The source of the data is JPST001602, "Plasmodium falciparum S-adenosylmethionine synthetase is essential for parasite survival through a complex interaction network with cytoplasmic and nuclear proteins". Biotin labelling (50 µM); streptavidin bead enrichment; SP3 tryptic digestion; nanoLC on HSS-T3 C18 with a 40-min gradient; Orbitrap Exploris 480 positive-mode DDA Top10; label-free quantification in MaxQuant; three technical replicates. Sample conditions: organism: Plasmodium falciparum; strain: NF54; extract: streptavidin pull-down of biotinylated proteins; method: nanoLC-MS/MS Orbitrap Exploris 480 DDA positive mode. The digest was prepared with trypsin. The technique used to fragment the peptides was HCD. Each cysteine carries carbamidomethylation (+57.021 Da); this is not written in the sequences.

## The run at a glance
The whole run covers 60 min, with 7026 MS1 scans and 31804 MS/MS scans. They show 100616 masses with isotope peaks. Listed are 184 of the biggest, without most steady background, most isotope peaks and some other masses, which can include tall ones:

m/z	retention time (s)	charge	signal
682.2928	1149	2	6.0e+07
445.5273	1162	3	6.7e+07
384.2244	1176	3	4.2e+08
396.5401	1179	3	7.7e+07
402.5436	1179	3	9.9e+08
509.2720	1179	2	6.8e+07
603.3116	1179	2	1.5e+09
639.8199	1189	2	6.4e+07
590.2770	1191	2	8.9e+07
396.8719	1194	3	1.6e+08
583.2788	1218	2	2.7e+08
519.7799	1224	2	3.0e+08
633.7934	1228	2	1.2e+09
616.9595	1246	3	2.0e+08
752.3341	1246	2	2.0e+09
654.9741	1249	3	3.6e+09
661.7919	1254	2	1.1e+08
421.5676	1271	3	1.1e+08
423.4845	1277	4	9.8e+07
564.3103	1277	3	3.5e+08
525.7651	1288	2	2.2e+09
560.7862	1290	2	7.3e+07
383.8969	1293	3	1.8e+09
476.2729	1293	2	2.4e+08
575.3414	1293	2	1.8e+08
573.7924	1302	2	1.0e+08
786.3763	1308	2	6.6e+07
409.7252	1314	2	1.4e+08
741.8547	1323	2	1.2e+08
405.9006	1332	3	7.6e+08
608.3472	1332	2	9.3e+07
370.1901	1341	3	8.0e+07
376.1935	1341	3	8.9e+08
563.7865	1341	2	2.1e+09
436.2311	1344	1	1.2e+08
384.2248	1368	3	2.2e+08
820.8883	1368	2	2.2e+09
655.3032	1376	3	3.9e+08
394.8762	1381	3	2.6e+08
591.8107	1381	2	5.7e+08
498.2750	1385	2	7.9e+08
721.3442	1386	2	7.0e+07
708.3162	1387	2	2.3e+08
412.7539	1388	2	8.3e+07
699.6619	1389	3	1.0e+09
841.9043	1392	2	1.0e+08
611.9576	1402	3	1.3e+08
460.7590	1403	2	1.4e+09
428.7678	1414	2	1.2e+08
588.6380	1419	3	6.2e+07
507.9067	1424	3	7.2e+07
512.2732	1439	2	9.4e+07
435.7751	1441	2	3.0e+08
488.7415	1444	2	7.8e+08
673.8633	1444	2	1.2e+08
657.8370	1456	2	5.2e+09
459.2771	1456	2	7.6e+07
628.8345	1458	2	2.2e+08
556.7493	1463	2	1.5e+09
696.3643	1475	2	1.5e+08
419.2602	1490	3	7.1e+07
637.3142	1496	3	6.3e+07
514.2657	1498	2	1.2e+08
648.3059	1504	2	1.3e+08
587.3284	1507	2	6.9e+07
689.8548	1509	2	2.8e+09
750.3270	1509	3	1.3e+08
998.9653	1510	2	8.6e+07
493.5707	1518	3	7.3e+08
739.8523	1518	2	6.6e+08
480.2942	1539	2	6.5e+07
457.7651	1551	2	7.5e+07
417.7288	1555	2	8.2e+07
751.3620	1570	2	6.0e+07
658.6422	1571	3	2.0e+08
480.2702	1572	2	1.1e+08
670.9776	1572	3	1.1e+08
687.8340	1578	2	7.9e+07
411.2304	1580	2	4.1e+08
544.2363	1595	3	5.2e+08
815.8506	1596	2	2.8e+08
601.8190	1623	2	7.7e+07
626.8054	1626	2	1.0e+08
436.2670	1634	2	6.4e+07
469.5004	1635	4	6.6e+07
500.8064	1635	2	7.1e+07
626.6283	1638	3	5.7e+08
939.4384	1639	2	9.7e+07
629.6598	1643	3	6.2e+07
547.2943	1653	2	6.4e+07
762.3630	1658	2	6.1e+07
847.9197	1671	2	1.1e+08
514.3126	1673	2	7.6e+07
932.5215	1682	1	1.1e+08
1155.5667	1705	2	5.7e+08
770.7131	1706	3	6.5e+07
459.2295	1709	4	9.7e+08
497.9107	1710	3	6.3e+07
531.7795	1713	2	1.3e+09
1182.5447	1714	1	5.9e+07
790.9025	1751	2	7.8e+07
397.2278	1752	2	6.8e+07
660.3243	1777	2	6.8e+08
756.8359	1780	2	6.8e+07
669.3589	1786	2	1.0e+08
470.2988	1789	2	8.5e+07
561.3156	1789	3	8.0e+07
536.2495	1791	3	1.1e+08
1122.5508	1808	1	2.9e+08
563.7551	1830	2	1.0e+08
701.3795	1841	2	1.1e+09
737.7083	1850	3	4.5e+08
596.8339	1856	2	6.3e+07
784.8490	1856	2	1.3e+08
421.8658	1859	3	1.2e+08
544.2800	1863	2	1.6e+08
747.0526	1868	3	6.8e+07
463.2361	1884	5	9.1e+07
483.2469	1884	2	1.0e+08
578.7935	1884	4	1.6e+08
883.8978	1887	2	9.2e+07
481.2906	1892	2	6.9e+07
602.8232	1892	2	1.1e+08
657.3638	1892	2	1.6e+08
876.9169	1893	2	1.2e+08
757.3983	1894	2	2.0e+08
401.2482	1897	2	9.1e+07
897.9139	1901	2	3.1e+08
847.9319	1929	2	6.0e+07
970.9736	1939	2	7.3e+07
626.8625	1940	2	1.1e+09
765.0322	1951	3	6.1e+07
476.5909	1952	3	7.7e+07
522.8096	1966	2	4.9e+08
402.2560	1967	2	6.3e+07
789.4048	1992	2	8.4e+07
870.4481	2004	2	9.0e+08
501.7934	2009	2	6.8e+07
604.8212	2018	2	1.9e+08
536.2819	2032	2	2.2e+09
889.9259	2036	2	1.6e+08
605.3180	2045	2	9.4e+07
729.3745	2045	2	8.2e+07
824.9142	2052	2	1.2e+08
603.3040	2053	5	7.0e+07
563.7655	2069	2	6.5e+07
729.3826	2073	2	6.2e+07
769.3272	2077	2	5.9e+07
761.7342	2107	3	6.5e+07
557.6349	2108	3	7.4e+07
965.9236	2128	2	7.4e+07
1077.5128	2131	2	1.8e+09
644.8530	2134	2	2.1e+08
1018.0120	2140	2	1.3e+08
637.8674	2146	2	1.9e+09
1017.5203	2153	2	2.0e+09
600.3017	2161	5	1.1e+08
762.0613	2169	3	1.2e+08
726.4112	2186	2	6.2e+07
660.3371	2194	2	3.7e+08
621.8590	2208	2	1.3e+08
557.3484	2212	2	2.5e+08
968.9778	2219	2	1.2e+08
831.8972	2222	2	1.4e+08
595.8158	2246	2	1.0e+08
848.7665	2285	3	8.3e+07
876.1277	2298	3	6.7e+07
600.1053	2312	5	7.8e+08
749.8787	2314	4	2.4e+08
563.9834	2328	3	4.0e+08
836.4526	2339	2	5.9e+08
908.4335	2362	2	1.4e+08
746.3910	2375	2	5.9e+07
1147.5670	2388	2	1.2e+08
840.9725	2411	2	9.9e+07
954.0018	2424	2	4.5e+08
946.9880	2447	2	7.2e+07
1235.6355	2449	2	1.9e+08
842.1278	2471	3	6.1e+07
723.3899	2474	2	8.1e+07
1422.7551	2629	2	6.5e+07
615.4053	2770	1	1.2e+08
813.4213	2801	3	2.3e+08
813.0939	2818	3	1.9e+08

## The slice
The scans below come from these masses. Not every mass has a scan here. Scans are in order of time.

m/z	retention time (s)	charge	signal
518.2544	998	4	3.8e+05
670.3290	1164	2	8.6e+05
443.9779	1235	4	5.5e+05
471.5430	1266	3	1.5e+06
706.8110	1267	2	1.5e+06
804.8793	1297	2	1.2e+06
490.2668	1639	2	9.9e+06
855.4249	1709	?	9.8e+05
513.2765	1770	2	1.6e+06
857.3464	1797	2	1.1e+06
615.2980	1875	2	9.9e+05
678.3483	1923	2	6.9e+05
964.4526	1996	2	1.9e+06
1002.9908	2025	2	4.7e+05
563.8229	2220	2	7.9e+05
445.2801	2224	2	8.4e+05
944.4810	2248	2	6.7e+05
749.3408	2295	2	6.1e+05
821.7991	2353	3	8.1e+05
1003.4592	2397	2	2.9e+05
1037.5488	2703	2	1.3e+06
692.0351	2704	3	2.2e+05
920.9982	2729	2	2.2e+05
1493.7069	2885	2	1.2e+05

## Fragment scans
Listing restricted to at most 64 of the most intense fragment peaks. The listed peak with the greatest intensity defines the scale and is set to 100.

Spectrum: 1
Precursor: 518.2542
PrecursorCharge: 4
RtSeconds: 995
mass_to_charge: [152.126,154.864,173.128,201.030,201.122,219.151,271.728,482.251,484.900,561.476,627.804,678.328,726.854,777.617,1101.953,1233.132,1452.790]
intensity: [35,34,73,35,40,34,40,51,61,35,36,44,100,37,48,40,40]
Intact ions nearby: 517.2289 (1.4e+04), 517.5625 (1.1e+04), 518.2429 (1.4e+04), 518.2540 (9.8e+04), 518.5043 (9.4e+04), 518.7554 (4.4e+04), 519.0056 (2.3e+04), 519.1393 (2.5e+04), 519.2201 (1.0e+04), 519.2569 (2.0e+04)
Labelled peaks: [(173.128, "a2"), (201.122, "b2"), (482.251, "y8 2+"), (484.900, "y13 3+"), (678.328, "y12 2+"), (726.854, "y13 2+")]
Suggested sequence: VTSGTTAPSSSMHDHVITNK
Probability: 0.60
Not ruled out: other, 0.40

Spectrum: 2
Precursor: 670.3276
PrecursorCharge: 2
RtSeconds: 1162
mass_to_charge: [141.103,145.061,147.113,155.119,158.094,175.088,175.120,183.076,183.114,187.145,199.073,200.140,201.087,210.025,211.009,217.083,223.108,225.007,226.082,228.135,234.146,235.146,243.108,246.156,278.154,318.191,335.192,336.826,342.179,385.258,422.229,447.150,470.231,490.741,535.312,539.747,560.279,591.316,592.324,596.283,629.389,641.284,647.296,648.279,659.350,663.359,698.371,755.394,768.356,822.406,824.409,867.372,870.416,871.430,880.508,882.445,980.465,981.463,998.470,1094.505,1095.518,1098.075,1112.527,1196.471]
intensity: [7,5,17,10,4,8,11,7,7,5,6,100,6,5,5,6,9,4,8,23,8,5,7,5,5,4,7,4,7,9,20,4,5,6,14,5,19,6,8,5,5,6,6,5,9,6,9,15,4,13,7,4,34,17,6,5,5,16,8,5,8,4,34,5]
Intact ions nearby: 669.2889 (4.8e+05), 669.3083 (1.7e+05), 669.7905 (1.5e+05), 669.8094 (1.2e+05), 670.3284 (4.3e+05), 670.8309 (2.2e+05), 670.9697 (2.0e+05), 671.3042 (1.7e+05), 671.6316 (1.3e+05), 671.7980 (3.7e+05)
Labelled peaks: [(147.113, "y1"), (200.140, "a2"), (228.135, "b2"), (234.146, "y2"), (243.108, "internal NQ"), (335.192, "y3"), (342.179, "b3"), (422.229, "y4"), (470.231, "b4"), (490.741, "y9-H2O 2+"), (535.312, "y5"), (698.371, "y6"), (755.394, "y7"), (870.416, "y8"), (980.465, "y9-H2O"), (981.463, "y9-NH3"), (998.470, "y9"), (1094.505, "y10-H2O"), (1112.527, "y10")]
Suggested sequence: NINQN(+0.98)GYLSTSK
Probability: 0.99

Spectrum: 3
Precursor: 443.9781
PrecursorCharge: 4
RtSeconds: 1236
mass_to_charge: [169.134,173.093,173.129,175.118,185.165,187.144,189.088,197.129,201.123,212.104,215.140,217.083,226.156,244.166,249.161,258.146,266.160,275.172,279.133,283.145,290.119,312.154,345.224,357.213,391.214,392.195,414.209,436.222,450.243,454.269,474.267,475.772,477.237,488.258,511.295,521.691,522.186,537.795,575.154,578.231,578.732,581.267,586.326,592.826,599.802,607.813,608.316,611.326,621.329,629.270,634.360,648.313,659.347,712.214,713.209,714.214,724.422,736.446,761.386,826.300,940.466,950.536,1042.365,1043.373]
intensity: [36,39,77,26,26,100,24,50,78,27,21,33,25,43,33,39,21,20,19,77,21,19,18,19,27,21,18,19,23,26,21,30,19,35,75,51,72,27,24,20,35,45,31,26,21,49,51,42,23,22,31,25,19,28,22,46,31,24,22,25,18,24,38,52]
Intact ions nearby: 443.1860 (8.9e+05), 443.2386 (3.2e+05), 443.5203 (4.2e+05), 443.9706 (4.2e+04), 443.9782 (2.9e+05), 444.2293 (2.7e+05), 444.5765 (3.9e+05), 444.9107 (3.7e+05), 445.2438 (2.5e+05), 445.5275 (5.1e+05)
Labelled peaks: [(175.118, "y1"), (290.119, "b3"), (345.224, "y3"), (391.214, "y10 3+"), (474.267, "y4"), (488.258, "y8 2+"), (537.795, "y9 2+"), (586.326, "y10 2+"), (611.326, "y5"), (724.422, "y6")]
Suggested sequence: MGTPNTPVNHLHEGIR
Probability: 0.90

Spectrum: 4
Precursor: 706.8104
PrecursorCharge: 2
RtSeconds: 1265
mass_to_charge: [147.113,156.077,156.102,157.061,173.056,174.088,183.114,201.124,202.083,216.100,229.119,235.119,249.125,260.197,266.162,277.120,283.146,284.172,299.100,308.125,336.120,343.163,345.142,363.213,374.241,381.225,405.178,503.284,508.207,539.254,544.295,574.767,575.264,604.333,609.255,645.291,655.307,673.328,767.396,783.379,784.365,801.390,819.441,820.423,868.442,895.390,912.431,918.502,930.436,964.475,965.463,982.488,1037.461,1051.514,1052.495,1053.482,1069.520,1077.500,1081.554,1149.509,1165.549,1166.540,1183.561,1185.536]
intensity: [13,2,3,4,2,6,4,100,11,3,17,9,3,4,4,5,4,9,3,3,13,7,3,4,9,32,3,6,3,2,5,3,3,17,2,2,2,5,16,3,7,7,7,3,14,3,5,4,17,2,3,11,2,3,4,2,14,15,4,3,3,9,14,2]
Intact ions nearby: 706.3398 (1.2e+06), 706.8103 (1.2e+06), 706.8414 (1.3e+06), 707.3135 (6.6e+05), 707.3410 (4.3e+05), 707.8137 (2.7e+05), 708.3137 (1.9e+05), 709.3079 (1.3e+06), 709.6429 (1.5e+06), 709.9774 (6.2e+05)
Labelled peaks: [(147.113, "y1"), (173.056, "b2"), (266.162, "y2-H2O"), (284.172, "y2"), (308.125, "a3"), (336.120, "b3"), (363.213, "y3-H2O"), (381.225, "y3"), (405.178, "internal FEQ"), (539.254, "y8 2+"), (673.328, "y5"), (783.379, "y6-H2O"), (784.365, "y6-NH3"), (801.390, "y6"), (912.431, "y7-H2O"), (930.436, "y7"), (1077.500, "y8")]
Suggested sequence: DGYFEQEYPHK
Probability: 0.99

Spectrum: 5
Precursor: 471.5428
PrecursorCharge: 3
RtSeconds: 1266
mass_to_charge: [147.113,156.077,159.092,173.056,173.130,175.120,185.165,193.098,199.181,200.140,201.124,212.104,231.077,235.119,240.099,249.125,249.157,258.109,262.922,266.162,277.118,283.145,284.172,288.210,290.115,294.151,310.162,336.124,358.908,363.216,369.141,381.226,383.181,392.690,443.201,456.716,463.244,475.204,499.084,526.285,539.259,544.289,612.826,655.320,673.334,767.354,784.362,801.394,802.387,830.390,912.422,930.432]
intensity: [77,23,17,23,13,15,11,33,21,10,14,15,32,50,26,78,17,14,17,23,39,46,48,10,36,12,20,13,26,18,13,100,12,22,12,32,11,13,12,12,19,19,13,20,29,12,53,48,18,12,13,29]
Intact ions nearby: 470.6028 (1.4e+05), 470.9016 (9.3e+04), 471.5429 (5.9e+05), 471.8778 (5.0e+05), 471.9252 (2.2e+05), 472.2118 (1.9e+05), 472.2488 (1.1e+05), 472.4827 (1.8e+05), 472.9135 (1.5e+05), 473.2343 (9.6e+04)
The same neutral mass as scan 4, at another charge and at about the same time. Recurring here: scan 4's b3, y1, y2, y3, y5, y6, y7 and y8 2+.
Labelled peaks: [(147.113, "y1"), (173.056, "b2"), (235.119, "internal PH"), (240.099, "internal EQ-H2O"), (249.125, "internal FE-CO"), (258.109, "internal EQ"), (266.162, "y2-H2O"), (277.118, "internal FE"), (284.172, "y2"), (336.124, "b3"), (363.216, "y3-H2O"), (381.226, "y3"), (392.690, "y6-NH3 2+"), (456.716, "y7-H2O 2+"), (539.259, "y8 2+"), (544.289, "y4"), (655.320, "y5-H2O"), (673.334, "y5"), (784.362, "y6-NH3"), (801.394, "y6"), (912.422, "y7-H2O"), (930.432, "y7")]
Suggested sequence: DGYFEQEYPHK
Probability: 0.99

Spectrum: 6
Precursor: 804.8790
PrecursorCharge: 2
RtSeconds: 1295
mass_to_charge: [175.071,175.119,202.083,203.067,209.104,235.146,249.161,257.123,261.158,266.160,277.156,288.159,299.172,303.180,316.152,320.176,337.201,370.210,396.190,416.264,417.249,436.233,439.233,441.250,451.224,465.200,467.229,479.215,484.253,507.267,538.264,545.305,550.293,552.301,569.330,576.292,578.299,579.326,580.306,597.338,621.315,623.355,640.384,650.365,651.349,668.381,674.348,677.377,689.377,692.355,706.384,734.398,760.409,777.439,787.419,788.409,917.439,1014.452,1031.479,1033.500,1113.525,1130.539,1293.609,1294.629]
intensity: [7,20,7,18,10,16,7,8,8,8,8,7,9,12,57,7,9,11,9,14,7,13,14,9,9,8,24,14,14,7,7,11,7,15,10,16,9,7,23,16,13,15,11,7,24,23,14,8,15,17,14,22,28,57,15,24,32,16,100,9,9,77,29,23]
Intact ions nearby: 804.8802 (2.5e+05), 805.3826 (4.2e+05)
Labelled peaks: [(175.071, "a2"), (175.119, "y1"), (203.067, "b2"), (288.159, "a3"), (303.180, "y2"), (316.152, "b3"), (416.264, "y3"), (451.224, "a4"), (479.215, "b4"), (545.305, "y4"), (674.348, "y5"), (917.439, "y7"), (1014.452, "y8-NH3"), (1031.479, "y8"), (1113.525, "y9-NH3"), (1130.539, "y9"), (1293.609, "y10")]
Suggested sequence: SDIYVNNEEEIQR
Probability: 0.99

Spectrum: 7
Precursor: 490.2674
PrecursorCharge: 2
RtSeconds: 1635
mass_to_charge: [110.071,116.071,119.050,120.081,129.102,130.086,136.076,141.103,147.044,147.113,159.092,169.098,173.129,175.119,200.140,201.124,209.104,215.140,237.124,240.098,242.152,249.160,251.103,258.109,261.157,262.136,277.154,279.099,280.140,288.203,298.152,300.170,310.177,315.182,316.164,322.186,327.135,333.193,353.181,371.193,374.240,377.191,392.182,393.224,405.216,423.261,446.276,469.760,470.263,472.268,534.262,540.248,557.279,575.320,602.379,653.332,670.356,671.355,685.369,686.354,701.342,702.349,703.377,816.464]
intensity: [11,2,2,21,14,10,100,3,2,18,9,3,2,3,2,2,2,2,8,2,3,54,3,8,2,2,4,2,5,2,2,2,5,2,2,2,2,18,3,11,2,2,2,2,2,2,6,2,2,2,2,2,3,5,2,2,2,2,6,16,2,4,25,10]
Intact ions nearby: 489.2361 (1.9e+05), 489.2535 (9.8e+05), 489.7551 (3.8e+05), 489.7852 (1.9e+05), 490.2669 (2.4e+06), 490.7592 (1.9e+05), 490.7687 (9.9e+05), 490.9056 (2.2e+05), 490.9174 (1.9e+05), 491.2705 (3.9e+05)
Labelled peaks: [(129.102, "y1-H2O"), (130.086, "y1-NH3"), (136.076, "immonium Y"), (147.113, "y1"), (159.092, "immonium W"), (240.098, "internal QE-H2O"), (242.152, "internal IQ"), (249.160, "a2"), (258.109, "internal QE"), (277.154, "b2"), (300.170, "internal IW"), (315.182, "y2-H2O"), (316.164, "y2-NH3"), (333.193, "y2"), (353.181, "internal IQE-H2O"), (371.193, "internal IQE"), (405.216, "b3"), (446.276, "y3"), (534.262, "b4"), (575.320, "y4"), (685.369, "y5-H2O"), (686.354, "y5-NH3"), (703.377, "y5"), (816.464, "y6")]
Suggested sequence: YIQEIWK
Probability: 0.99

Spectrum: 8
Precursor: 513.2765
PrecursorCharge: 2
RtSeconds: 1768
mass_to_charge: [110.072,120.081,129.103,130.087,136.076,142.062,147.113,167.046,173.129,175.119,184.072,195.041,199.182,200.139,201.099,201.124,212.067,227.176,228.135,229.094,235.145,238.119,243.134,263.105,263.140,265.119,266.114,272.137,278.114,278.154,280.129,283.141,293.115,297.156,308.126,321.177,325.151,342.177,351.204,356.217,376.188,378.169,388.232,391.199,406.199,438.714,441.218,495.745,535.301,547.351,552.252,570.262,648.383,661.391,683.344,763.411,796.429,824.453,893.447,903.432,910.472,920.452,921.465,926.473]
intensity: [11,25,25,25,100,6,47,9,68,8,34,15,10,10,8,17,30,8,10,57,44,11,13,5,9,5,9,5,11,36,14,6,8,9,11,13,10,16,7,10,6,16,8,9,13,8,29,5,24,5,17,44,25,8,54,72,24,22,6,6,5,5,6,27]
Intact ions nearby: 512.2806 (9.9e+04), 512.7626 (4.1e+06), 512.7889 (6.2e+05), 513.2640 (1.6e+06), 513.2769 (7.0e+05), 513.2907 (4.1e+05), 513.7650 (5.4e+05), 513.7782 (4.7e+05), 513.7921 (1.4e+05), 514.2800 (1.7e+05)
Labelled peaks: [(120.081, "immonium F"), (136.076, "immonium Y"), (175.119, "y1"), (235.145, "a2"), (263.140, "b2"), (272.137, "y2-NH3"), (376.188, "internal DLF"), (378.169, "b3"), (388.232, "y3"), (535.301, "y4"), (648.383, "y5"), (763.411, "y6"), (926.473, "y7")]
Suggested sequence: VYDLFVNR
Probability: 0.99
Probably mixed in: NNIIEYMK/2 at m/z 512.76, with y1 147.113, b2 229.094, y2 278.154, b3 342.177, y3 441.218, y4 570.262, y5 683.344, y6 796.429, y7 910.472

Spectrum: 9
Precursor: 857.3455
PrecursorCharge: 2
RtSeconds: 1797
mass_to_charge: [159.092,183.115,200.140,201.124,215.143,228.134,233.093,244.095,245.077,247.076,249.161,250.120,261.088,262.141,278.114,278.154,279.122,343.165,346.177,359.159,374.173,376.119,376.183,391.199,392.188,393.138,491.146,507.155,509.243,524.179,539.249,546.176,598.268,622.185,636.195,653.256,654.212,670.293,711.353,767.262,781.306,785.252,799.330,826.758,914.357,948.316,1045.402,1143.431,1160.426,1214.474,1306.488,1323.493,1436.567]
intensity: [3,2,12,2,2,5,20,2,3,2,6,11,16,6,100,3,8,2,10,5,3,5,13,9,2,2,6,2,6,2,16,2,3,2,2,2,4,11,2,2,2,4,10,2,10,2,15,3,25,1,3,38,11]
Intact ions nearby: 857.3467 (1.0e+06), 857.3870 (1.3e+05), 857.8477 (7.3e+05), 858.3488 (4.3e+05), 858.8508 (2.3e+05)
Labelled peaks: [(200.140, "internal NI-CO"), (228.134, "internal NI"), (245.077, "internal DE"), (247.076, "internal DM"), (250.120, "a2"), (261.088, "b2-NH3"), (262.141, "y2"), (278.114, "b2"), (359.159, "y3-NH3"), (374.173, "b3-NH3"), (376.119, "internal MDE"), (376.183, "y3"), (391.199, "b3"), (393.138, "internal YND"), (491.146, "internal DMDE"), (524.179, "internal MYND"), (539.249, "y4"), (653.256, "y5-NH3"), (670.293, "y5"), (799.330, "y6"), (914.357, "y7"), (1045.402, "y8"), (1160.426, "y9"), (1323.493, "y10"), (1436.567, "y11")]
Suggested sequence: YNIYDMDEMYNDK
Probability: 0.99

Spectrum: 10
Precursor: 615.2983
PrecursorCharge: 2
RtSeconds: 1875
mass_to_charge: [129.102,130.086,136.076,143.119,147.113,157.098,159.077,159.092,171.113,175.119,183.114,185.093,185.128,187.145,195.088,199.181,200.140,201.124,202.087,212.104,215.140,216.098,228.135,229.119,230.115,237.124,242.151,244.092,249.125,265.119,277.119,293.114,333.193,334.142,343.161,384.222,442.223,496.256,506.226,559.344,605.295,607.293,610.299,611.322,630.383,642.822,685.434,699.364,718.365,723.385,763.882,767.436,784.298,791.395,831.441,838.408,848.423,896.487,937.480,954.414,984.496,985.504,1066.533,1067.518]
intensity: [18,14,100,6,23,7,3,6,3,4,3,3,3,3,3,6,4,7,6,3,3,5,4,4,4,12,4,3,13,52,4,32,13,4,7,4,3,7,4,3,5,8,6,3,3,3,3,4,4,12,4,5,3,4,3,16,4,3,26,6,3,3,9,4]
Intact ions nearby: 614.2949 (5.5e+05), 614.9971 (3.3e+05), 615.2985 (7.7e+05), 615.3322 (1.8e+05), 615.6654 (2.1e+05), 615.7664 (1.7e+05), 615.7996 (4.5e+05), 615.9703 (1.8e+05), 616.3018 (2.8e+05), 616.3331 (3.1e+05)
Labelled peaks: [(129.102, "y1-H2O"), (130.086, "y1-NH3"), (136.076, "immonium Y"), (147.113, "y1"), (159.092, "immonium W"), (200.140, "internal LN-CO"), (201.124, "internal EV-CO"), (228.135, "internal LN"), (229.119, "internal EV"), (265.119, "a2"), (293.114, "b2"), (333.193, "y2"), (343.161, "internal DLN"), (496.256, "y3"), (506.226, "internal DLNY"), (610.299, "y4"), (723.385, "y5"), (838.408, "y6"), (937.480, "y7")]
Suggested sequence: YEVDLNYWK
Probability: 0.99

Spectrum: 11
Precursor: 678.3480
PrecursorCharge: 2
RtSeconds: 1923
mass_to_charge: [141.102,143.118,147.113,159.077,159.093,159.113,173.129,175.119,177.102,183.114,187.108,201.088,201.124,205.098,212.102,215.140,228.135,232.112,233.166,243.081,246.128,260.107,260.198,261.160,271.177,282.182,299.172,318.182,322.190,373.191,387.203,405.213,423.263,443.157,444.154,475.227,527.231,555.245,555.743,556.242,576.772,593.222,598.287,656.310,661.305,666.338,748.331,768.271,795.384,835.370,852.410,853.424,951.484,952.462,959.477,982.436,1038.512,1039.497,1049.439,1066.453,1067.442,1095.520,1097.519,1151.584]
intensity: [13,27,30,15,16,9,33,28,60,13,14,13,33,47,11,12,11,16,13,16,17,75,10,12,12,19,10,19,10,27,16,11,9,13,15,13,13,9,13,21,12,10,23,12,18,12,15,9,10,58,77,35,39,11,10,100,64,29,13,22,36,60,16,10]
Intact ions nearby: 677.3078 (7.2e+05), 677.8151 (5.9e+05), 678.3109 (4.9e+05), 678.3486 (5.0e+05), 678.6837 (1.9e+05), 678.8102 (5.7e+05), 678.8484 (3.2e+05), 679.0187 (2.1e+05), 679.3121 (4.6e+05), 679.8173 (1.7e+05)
Labelled peaks: [(147.113, "y1"), (177.102, "a2"), (205.098, "b2"), (260.198, "y2"), (318.182, "b3"), (387.203, "b4-H2O"), (405.213, "b4"), (423.263, "y3"), (666.338, "y5"), (795.384, "y6"), (852.410, "y7"), (951.484, "y8"), (1038.512, "y9"), (1151.584, "y10")]
Suggested sequence: GFLSVGEENYLK
Probability: 0.99
Probably mixed in: VCIFSSWAGGDR/2 at m/z 677.82, with y1 175.119, b2 260.107, b3 373.191, y5 475.227, y6 661.305, y8 835.370, y9 982.436, y10 1095.520

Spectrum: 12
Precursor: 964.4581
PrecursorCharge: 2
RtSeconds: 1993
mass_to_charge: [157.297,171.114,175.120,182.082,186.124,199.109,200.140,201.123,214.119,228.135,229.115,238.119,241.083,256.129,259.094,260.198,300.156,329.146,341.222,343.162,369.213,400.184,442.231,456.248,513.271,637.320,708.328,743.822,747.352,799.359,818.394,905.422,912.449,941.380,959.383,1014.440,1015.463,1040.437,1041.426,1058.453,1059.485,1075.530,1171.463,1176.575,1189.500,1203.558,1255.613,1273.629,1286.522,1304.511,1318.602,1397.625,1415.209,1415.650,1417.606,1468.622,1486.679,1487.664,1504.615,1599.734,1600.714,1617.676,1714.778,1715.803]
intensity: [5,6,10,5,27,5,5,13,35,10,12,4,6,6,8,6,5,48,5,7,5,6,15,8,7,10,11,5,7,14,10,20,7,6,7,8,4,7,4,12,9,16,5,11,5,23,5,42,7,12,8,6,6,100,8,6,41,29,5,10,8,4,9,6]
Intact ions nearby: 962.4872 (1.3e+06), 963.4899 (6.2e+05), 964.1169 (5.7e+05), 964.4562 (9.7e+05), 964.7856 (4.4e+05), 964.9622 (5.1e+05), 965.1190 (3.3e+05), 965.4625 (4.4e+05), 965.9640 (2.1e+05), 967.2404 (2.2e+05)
Labelled peaks: [(175.120, "y1"), (186.124, "a2"), (201.123, "internal IS"), (214.119, "b2"), (300.156, "internal DIA"), (329.146, "b3"), (442.231, "b4"), (513.271, "b5"), (708.328, "y13 2+"), (799.359, "y7"), (912.449, "y8"), (1203.558, "y11"), (1318.602, "y12"), (1397.625, "y13-H2O"), (1415.650, "y13"), (1486.679, "y14"), (1714.778, "y16")]
Suggested sequence: NVDIAPDGSFISSTSFDR
Probability: 0.99

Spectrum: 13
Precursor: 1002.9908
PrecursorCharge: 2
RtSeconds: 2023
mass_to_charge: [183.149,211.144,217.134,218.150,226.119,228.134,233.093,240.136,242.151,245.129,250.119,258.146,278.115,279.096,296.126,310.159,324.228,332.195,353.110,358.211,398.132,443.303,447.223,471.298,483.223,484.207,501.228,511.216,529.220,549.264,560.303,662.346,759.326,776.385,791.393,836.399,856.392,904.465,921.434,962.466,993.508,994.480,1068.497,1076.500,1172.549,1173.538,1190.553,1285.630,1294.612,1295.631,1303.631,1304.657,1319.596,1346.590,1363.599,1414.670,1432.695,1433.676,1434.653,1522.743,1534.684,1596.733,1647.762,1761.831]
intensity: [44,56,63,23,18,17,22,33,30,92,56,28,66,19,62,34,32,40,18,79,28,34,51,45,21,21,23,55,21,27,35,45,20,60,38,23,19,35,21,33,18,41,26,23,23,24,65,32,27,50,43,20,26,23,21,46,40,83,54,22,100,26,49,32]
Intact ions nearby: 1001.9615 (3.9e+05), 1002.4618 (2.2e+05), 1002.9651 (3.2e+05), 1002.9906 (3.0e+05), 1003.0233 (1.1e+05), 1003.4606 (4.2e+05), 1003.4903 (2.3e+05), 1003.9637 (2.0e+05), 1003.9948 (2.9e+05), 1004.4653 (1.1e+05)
Labelled peaks: [(217.134, "a2"), (218.150, "y2"), (245.129, "b2"), (324.228, "internal PII"), (332.195, "y3"), (358.211, "b3"), (443.303, "a4"), (447.223, "y4"), (471.298, "b4"), (560.303, "y5"), (759.326, "y13-NH3 2+"), (776.385, "y7"), (962.466, "y8"), (994.480, "parent-NH3 2+"), (1076.500, "y9"), (1172.549, "y10-H2O"), (1173.538, "y10-NH3"), (1190.553, "y10"), (1319.596, "y11"), (1534.684, "y13"), (1647.762, "y14")]
Suggested sequence: FPIITNENNWSEIDNAK
Probability: 0.99

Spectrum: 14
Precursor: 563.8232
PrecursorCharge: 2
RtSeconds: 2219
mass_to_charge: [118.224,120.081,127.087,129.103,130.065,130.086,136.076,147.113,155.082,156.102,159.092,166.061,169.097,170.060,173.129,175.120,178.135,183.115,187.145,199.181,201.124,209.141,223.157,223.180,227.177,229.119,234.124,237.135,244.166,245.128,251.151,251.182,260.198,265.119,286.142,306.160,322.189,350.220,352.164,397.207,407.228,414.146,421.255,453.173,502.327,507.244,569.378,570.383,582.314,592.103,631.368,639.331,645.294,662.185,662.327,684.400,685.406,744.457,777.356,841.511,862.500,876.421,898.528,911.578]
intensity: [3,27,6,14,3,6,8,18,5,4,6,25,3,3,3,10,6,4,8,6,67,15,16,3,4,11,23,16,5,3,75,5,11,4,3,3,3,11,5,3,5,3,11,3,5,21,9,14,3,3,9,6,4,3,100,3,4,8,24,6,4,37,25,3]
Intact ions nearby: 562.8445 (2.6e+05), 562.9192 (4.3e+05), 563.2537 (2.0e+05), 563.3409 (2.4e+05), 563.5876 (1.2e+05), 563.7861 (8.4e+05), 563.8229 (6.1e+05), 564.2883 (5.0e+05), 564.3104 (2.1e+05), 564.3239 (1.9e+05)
Labelled peaks: [(129.103, "y1-H2O"), (130.086, "y1-NH3"), (147.113, "y1"), (201.124, "a2"), (229.119, "b2"), (260.198, "y2"), (286.142, "b3"), (397.207, "internal GPIE"), (421.255, "y7 2+"), (502.327, "y4"), (582.314, "internal PIEEL"), (631.368, "y5"), (744.457, "y6"), (841.511, "y7"), (898.528, "y8")]
Suggested sequence: DIGPIEELIK
Probability: 0.99
Probably mixed in: LHVDPENFR/2 at m/z 563.79, with y1 175.120, b2 251.151, y2 322.189, b3 350.220, y5 662.327, y6 777.356, y7 876.421

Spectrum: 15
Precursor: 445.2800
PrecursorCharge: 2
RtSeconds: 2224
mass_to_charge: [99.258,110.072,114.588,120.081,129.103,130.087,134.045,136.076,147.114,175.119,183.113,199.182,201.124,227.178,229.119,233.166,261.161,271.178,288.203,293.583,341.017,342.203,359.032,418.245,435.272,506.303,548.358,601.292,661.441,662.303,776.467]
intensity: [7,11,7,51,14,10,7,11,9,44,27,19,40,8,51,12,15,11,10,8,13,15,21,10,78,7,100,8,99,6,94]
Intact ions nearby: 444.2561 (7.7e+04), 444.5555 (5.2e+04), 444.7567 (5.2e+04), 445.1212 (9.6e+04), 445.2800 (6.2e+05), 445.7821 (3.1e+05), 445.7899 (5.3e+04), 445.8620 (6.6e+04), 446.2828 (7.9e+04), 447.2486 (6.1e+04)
Labelled peaks: [(120.081, "immonium F"), (175.119, "y1"), (199.182, "internal II-CO"), (201.124, "a2"), (227.178, "internal II"), (229.119, "b2"), (233.166, "internal IF-CO"), (261.161, "internal IF"), (271.178, "y2-NH3"), (288.203, "y2"), (342.203, "b3"), (418.245, "y3-NH3"), (435.272, "y3"), (548.358, "y4"), (661.441, "y5"), (776.467, "y6")]
Suggested sequence: LDIIFIR
Probability: 0.95

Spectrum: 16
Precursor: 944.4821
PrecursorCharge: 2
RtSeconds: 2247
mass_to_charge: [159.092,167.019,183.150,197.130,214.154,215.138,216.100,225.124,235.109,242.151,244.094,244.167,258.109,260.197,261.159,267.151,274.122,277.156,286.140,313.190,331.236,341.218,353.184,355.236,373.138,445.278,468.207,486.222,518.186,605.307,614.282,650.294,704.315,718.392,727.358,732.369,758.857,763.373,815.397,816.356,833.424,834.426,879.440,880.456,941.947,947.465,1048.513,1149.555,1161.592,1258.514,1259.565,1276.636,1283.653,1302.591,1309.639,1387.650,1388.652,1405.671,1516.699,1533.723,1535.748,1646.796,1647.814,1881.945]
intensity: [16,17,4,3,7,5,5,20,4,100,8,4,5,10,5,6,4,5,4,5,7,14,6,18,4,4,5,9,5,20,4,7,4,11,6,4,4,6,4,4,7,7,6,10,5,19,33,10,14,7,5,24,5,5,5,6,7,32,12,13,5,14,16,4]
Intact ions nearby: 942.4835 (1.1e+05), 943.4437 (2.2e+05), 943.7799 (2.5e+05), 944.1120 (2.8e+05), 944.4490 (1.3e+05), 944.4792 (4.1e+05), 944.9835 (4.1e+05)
Labelled peaks: [(197.130, "internal LT-H2O"), (214.154, "a2"), (215.138, "internal LT"), (216.100, "internal TN"), (225.124, "b2-NH3"), (242.151, "b2"), (258.109, "internal QE"), (260.197, "y2"), (274.122, "internal IC"), (331.236, "y3"), (355.236, "b3"), (373.138, "internal QED"), (445.278, "y4"), (486.222, "internal LQED"), (605.307, "y5"), (718.392, "y6"), (727.358, "b6"), (758.857, "y13-NH3 2+"), (815.397, "y7-H2O"), (833.424, "y7"), (834.426, "y7 iso1"), (879.440, "y15-NH3 2+"), (947.465, "y8"), (1048.513, "y9"), (1161.592, "y10"), (1276.636, "y11"), (1283.653, "b11"), (1387.650, "y12-H2O"), (1388.652, "y12-NH3"), (1405.671, "y12"), (1516.699, "y13-NH3"), (1533.723, "y13"), (1646.796, "y14")]
Suggested sequence: LQLQEDLTNDICNALK
Probability: 0.99

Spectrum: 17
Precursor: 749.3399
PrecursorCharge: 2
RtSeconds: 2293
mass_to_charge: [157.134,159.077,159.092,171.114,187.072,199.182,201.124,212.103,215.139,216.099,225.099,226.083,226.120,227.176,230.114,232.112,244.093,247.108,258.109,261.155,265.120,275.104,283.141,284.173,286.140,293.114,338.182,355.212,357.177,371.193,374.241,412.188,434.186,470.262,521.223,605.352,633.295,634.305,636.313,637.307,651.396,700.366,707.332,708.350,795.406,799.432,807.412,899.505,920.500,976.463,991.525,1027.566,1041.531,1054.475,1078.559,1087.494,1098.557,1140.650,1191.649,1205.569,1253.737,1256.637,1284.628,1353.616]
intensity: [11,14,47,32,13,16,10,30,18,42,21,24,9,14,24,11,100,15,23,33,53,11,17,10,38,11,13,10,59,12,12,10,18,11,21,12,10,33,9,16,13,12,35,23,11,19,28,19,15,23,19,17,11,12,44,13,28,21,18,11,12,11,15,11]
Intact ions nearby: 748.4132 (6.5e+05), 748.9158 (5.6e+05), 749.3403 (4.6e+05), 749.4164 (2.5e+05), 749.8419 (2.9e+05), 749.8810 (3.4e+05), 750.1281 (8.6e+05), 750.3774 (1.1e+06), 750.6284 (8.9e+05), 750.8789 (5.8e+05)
Labelled peaks: [(265.120, "a2"), (275.104, "b2-H2O"), (293.114, "b2"), (434.186, "y3"), (521.223, "y4"), (634.305, "y5"), (976.463, "y8"), (1087.494, "y9-NH3"), (1205.569, "y10")]
Suggested sequence: EYTQDNILSHFM
Probability: 0.90

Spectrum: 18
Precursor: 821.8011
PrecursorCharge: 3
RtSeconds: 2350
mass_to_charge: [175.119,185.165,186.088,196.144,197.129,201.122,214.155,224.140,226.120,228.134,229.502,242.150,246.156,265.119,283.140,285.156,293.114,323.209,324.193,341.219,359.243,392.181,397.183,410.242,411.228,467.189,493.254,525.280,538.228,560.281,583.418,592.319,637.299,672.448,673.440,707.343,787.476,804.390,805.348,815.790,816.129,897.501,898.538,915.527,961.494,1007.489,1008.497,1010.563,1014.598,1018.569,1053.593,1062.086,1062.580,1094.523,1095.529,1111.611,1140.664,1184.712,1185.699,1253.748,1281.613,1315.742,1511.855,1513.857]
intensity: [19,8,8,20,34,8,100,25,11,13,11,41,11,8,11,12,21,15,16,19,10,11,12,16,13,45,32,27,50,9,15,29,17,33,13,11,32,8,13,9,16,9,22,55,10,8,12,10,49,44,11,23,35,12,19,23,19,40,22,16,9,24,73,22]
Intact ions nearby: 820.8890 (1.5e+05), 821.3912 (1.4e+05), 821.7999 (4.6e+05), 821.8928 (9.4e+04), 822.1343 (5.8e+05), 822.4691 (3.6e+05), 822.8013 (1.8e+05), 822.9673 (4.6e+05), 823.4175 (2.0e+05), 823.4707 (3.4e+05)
Labelled peaks: [(175.119, "y1"), (186.088, "internal QG"), (197.129, "internal PV"), (201.122, "internal SL"), (214.155, "a2"), (224.140, "b2-H2O"), (226.120, "internal PQ"), (228.134, "internal VQ"), (242.150, "b2"), (283.140, "internal PQG"), (323.209, "b3-H2O"), (324.193, "b3-NH3"), (341.219, "b3"), (359.243, "y3"), (397.183, "internal PQGN"), (410.242, "b4-H2O"), (411.228, "b4-NH3"), (525.280, "internal PQGNK"), (672.448, "y6"), (787.476, "y7"), (815.790, "parent-H2O 3+"), (816.129, "parent-NH3 3+"), (915.527, "y8"), (1014.598, "y9"), (1018.569, "y19 2+"), (1062.086, "y20 2+"), (1062.580, "y20 2+ iso1"), (1111.611, "y21 2+"), (1184.712, "y11"), (1315.742, "y12"), (1511.855, "y14")]
Suggested sequence: QIVSPQGNKPVMGIVQDSLLAIR
Probability: 0.99

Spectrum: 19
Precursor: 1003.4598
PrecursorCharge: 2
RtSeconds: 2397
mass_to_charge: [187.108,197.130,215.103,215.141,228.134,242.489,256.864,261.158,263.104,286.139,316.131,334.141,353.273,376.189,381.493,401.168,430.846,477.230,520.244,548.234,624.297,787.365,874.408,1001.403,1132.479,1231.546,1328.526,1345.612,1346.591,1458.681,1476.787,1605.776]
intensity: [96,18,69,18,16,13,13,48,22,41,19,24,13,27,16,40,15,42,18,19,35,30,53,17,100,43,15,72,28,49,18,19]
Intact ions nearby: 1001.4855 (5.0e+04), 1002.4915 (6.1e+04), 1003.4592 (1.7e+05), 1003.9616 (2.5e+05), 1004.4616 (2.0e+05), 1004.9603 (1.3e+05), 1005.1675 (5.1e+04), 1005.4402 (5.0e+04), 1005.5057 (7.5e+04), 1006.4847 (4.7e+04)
Labelled peaks: [(187.108, "a2"), (215.103, "b2"), (228.134, "internal LN"), (261.158, "y2"), (263.104, "internal DF"), (286.139, "b3"), (334.141, "internal ADF"), (376.189, "internal DFL"), (401.168, "b4"), (477.230, "y4"), (520.244, "a5"), (548.234, "b5"), (624.297, "y5"), (787.365, "y6"), (874.408, "y7"), (1132.479, "y9"), (1231.546, "y10"), (1345.612, "y11"), (1458.681, "y12")]
Suggested sequence: DVADFLNVEESYFSENK
Probability: 0.99

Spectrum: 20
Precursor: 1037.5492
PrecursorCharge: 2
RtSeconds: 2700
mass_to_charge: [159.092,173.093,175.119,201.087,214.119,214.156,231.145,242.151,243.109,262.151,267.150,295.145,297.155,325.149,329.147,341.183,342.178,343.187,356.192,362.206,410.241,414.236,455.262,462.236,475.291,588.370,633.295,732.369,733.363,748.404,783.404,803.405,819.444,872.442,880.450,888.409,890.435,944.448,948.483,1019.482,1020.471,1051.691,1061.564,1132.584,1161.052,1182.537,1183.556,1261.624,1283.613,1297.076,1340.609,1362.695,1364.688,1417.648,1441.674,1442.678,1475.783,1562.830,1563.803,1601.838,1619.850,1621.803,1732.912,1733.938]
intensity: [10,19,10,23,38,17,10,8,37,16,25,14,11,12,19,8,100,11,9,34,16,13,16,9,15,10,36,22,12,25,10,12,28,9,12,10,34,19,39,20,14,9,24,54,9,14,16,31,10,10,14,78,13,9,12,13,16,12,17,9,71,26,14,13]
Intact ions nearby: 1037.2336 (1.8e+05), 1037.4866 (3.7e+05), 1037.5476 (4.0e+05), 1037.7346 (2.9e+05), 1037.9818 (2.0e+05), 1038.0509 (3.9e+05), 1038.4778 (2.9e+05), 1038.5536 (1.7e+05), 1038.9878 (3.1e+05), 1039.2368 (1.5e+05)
Labelled peaks: [(173.093, "internal EA-CO"), (201.087, "internal EA"), (214.119, "b2"), (214.156, "internal QI-CO"), (242.151, "internal QI"), (243.109, "internal NQ"), (325.149, "b3-NH3"), (342.178, "b3"), (356.192, "internal NQI"), (362.206, "y3"), (455.262, "b4"), (475.291, "y4"), (588.370, "y5"), (748.404, "y6"), (819.444, "y7"), (948.483, "y8"), (1061.564, "y9"), (1132.584, "y10"), (1261.624, "y11"), (1362.695, "y12"), (1475.783, "y13"), (1562.830, "y14"), (1601.838, "y15-H2O"), (1619.850, "y15"), (1732.912, "y16")]
Suggested sequence: VNQIGSITEAIEACLLSQK
Probability: 0.99

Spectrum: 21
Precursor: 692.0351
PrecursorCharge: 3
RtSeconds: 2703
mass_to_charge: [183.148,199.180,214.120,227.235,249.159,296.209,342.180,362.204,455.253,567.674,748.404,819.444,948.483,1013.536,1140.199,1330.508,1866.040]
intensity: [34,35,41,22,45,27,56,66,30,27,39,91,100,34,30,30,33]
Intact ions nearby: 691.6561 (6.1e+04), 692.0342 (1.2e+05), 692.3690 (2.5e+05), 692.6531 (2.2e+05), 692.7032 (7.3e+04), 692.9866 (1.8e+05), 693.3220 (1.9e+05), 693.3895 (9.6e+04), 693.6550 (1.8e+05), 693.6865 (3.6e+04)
The same neutral mass as scan 20, in a different charge state and at about the same time. Recurring here: scan 20's b2, b3, y3, y6, y7 and y8.
Labelled peaks: [(214.120, "b2"), (342.180, "b3"), (362.204, "y3"), (748.404, "y6"), (819.444, "y7"), (948.483, "y8"), (1013.536, "b10")]
Suggested sequence: VNQIGSITEAIEACLLSQK
Probability: 0.90

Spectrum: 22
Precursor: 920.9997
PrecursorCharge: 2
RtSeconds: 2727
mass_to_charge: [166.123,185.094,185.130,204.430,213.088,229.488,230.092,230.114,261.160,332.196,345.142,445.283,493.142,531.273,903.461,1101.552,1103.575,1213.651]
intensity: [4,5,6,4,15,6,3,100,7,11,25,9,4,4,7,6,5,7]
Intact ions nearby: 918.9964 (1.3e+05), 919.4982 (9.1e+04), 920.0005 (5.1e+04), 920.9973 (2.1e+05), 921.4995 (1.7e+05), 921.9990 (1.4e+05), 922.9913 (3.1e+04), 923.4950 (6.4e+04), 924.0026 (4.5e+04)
Labelled peaks: [(185.130, "b2"), (213.088, "y2-NH3"), (230.114, "y2"), (261.160, "internal IF"), (332.196, "b3"), (345.142, "y3"), (445.283, "b4"), (1213.651, "b11")]
Suggested sequence: AIFILNEANNLGLLDPN
Probability: 0.90

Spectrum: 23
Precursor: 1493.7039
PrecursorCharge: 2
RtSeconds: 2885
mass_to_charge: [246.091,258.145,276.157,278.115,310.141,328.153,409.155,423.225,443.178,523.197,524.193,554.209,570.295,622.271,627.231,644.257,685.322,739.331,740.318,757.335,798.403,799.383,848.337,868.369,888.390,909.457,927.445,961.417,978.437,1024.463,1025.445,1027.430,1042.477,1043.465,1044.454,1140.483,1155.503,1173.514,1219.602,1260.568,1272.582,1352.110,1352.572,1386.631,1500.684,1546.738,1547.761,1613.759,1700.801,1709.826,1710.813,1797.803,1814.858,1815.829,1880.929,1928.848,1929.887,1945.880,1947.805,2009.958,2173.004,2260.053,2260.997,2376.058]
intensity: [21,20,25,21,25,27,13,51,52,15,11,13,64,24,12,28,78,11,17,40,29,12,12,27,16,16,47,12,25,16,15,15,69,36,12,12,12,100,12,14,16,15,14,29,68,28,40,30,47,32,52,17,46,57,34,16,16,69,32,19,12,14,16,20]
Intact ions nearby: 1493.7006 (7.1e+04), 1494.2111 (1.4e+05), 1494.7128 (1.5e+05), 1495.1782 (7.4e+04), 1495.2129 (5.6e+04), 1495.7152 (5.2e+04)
Labelled peaks: [(246.091, "b2"), (409.155, "b3"), (523.197, "b4"), (622.271, "b5"), (848.337, "b7-NH3"), (909.457, "y7"), (961.417, "b8-NH3"), (978.437, "b8"), (1219.602, "y9"), (1260.568, "b11-NH3"), (1546.738, "y12"), (1709.826, "y13")]
Suggested sequence: MNYNVENIEGIYPETFYMEEILFK
Probability: 0.90

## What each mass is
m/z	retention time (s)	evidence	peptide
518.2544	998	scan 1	VTSGTTAPSSSMHDHVITNK (uncertain)
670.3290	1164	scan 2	NINQN(+0.98)GYLSTSK
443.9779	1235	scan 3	MGTPNTPVNHLHEGIR
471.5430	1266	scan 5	DGYFEQEYPHK
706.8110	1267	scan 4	DGYFEQEYPHK
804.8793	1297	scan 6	SDIYVNNEEEIQR
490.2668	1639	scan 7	YIQEIWK
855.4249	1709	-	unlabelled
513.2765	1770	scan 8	VYDLFVNR
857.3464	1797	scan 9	YNIYDMDEMYNDK
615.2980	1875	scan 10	YEVDLNYWK
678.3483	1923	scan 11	GFLSVGEENYLK
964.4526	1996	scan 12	NVDIAPDGSFISSTSFDR
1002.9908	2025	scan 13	FPIITNENNWSEIDNAK
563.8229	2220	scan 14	DIGPIEELIK
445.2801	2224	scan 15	LDIIFIR
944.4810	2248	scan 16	LQLQEDLTNDICNALK
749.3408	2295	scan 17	EYTQDNILSHFM
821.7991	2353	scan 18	QIVSPQGNKPVMGIVQDSLLAIR
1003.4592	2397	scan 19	DVADFLNVEESYFSENK
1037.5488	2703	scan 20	VNQIGSITEAIEACLLSQK
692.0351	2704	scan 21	VNQIGSITEAIEACLLSQK
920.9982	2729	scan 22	AIFILNEANNLGLLDPN
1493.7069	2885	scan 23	MNYNVENIEGIYPETFYMEEILFK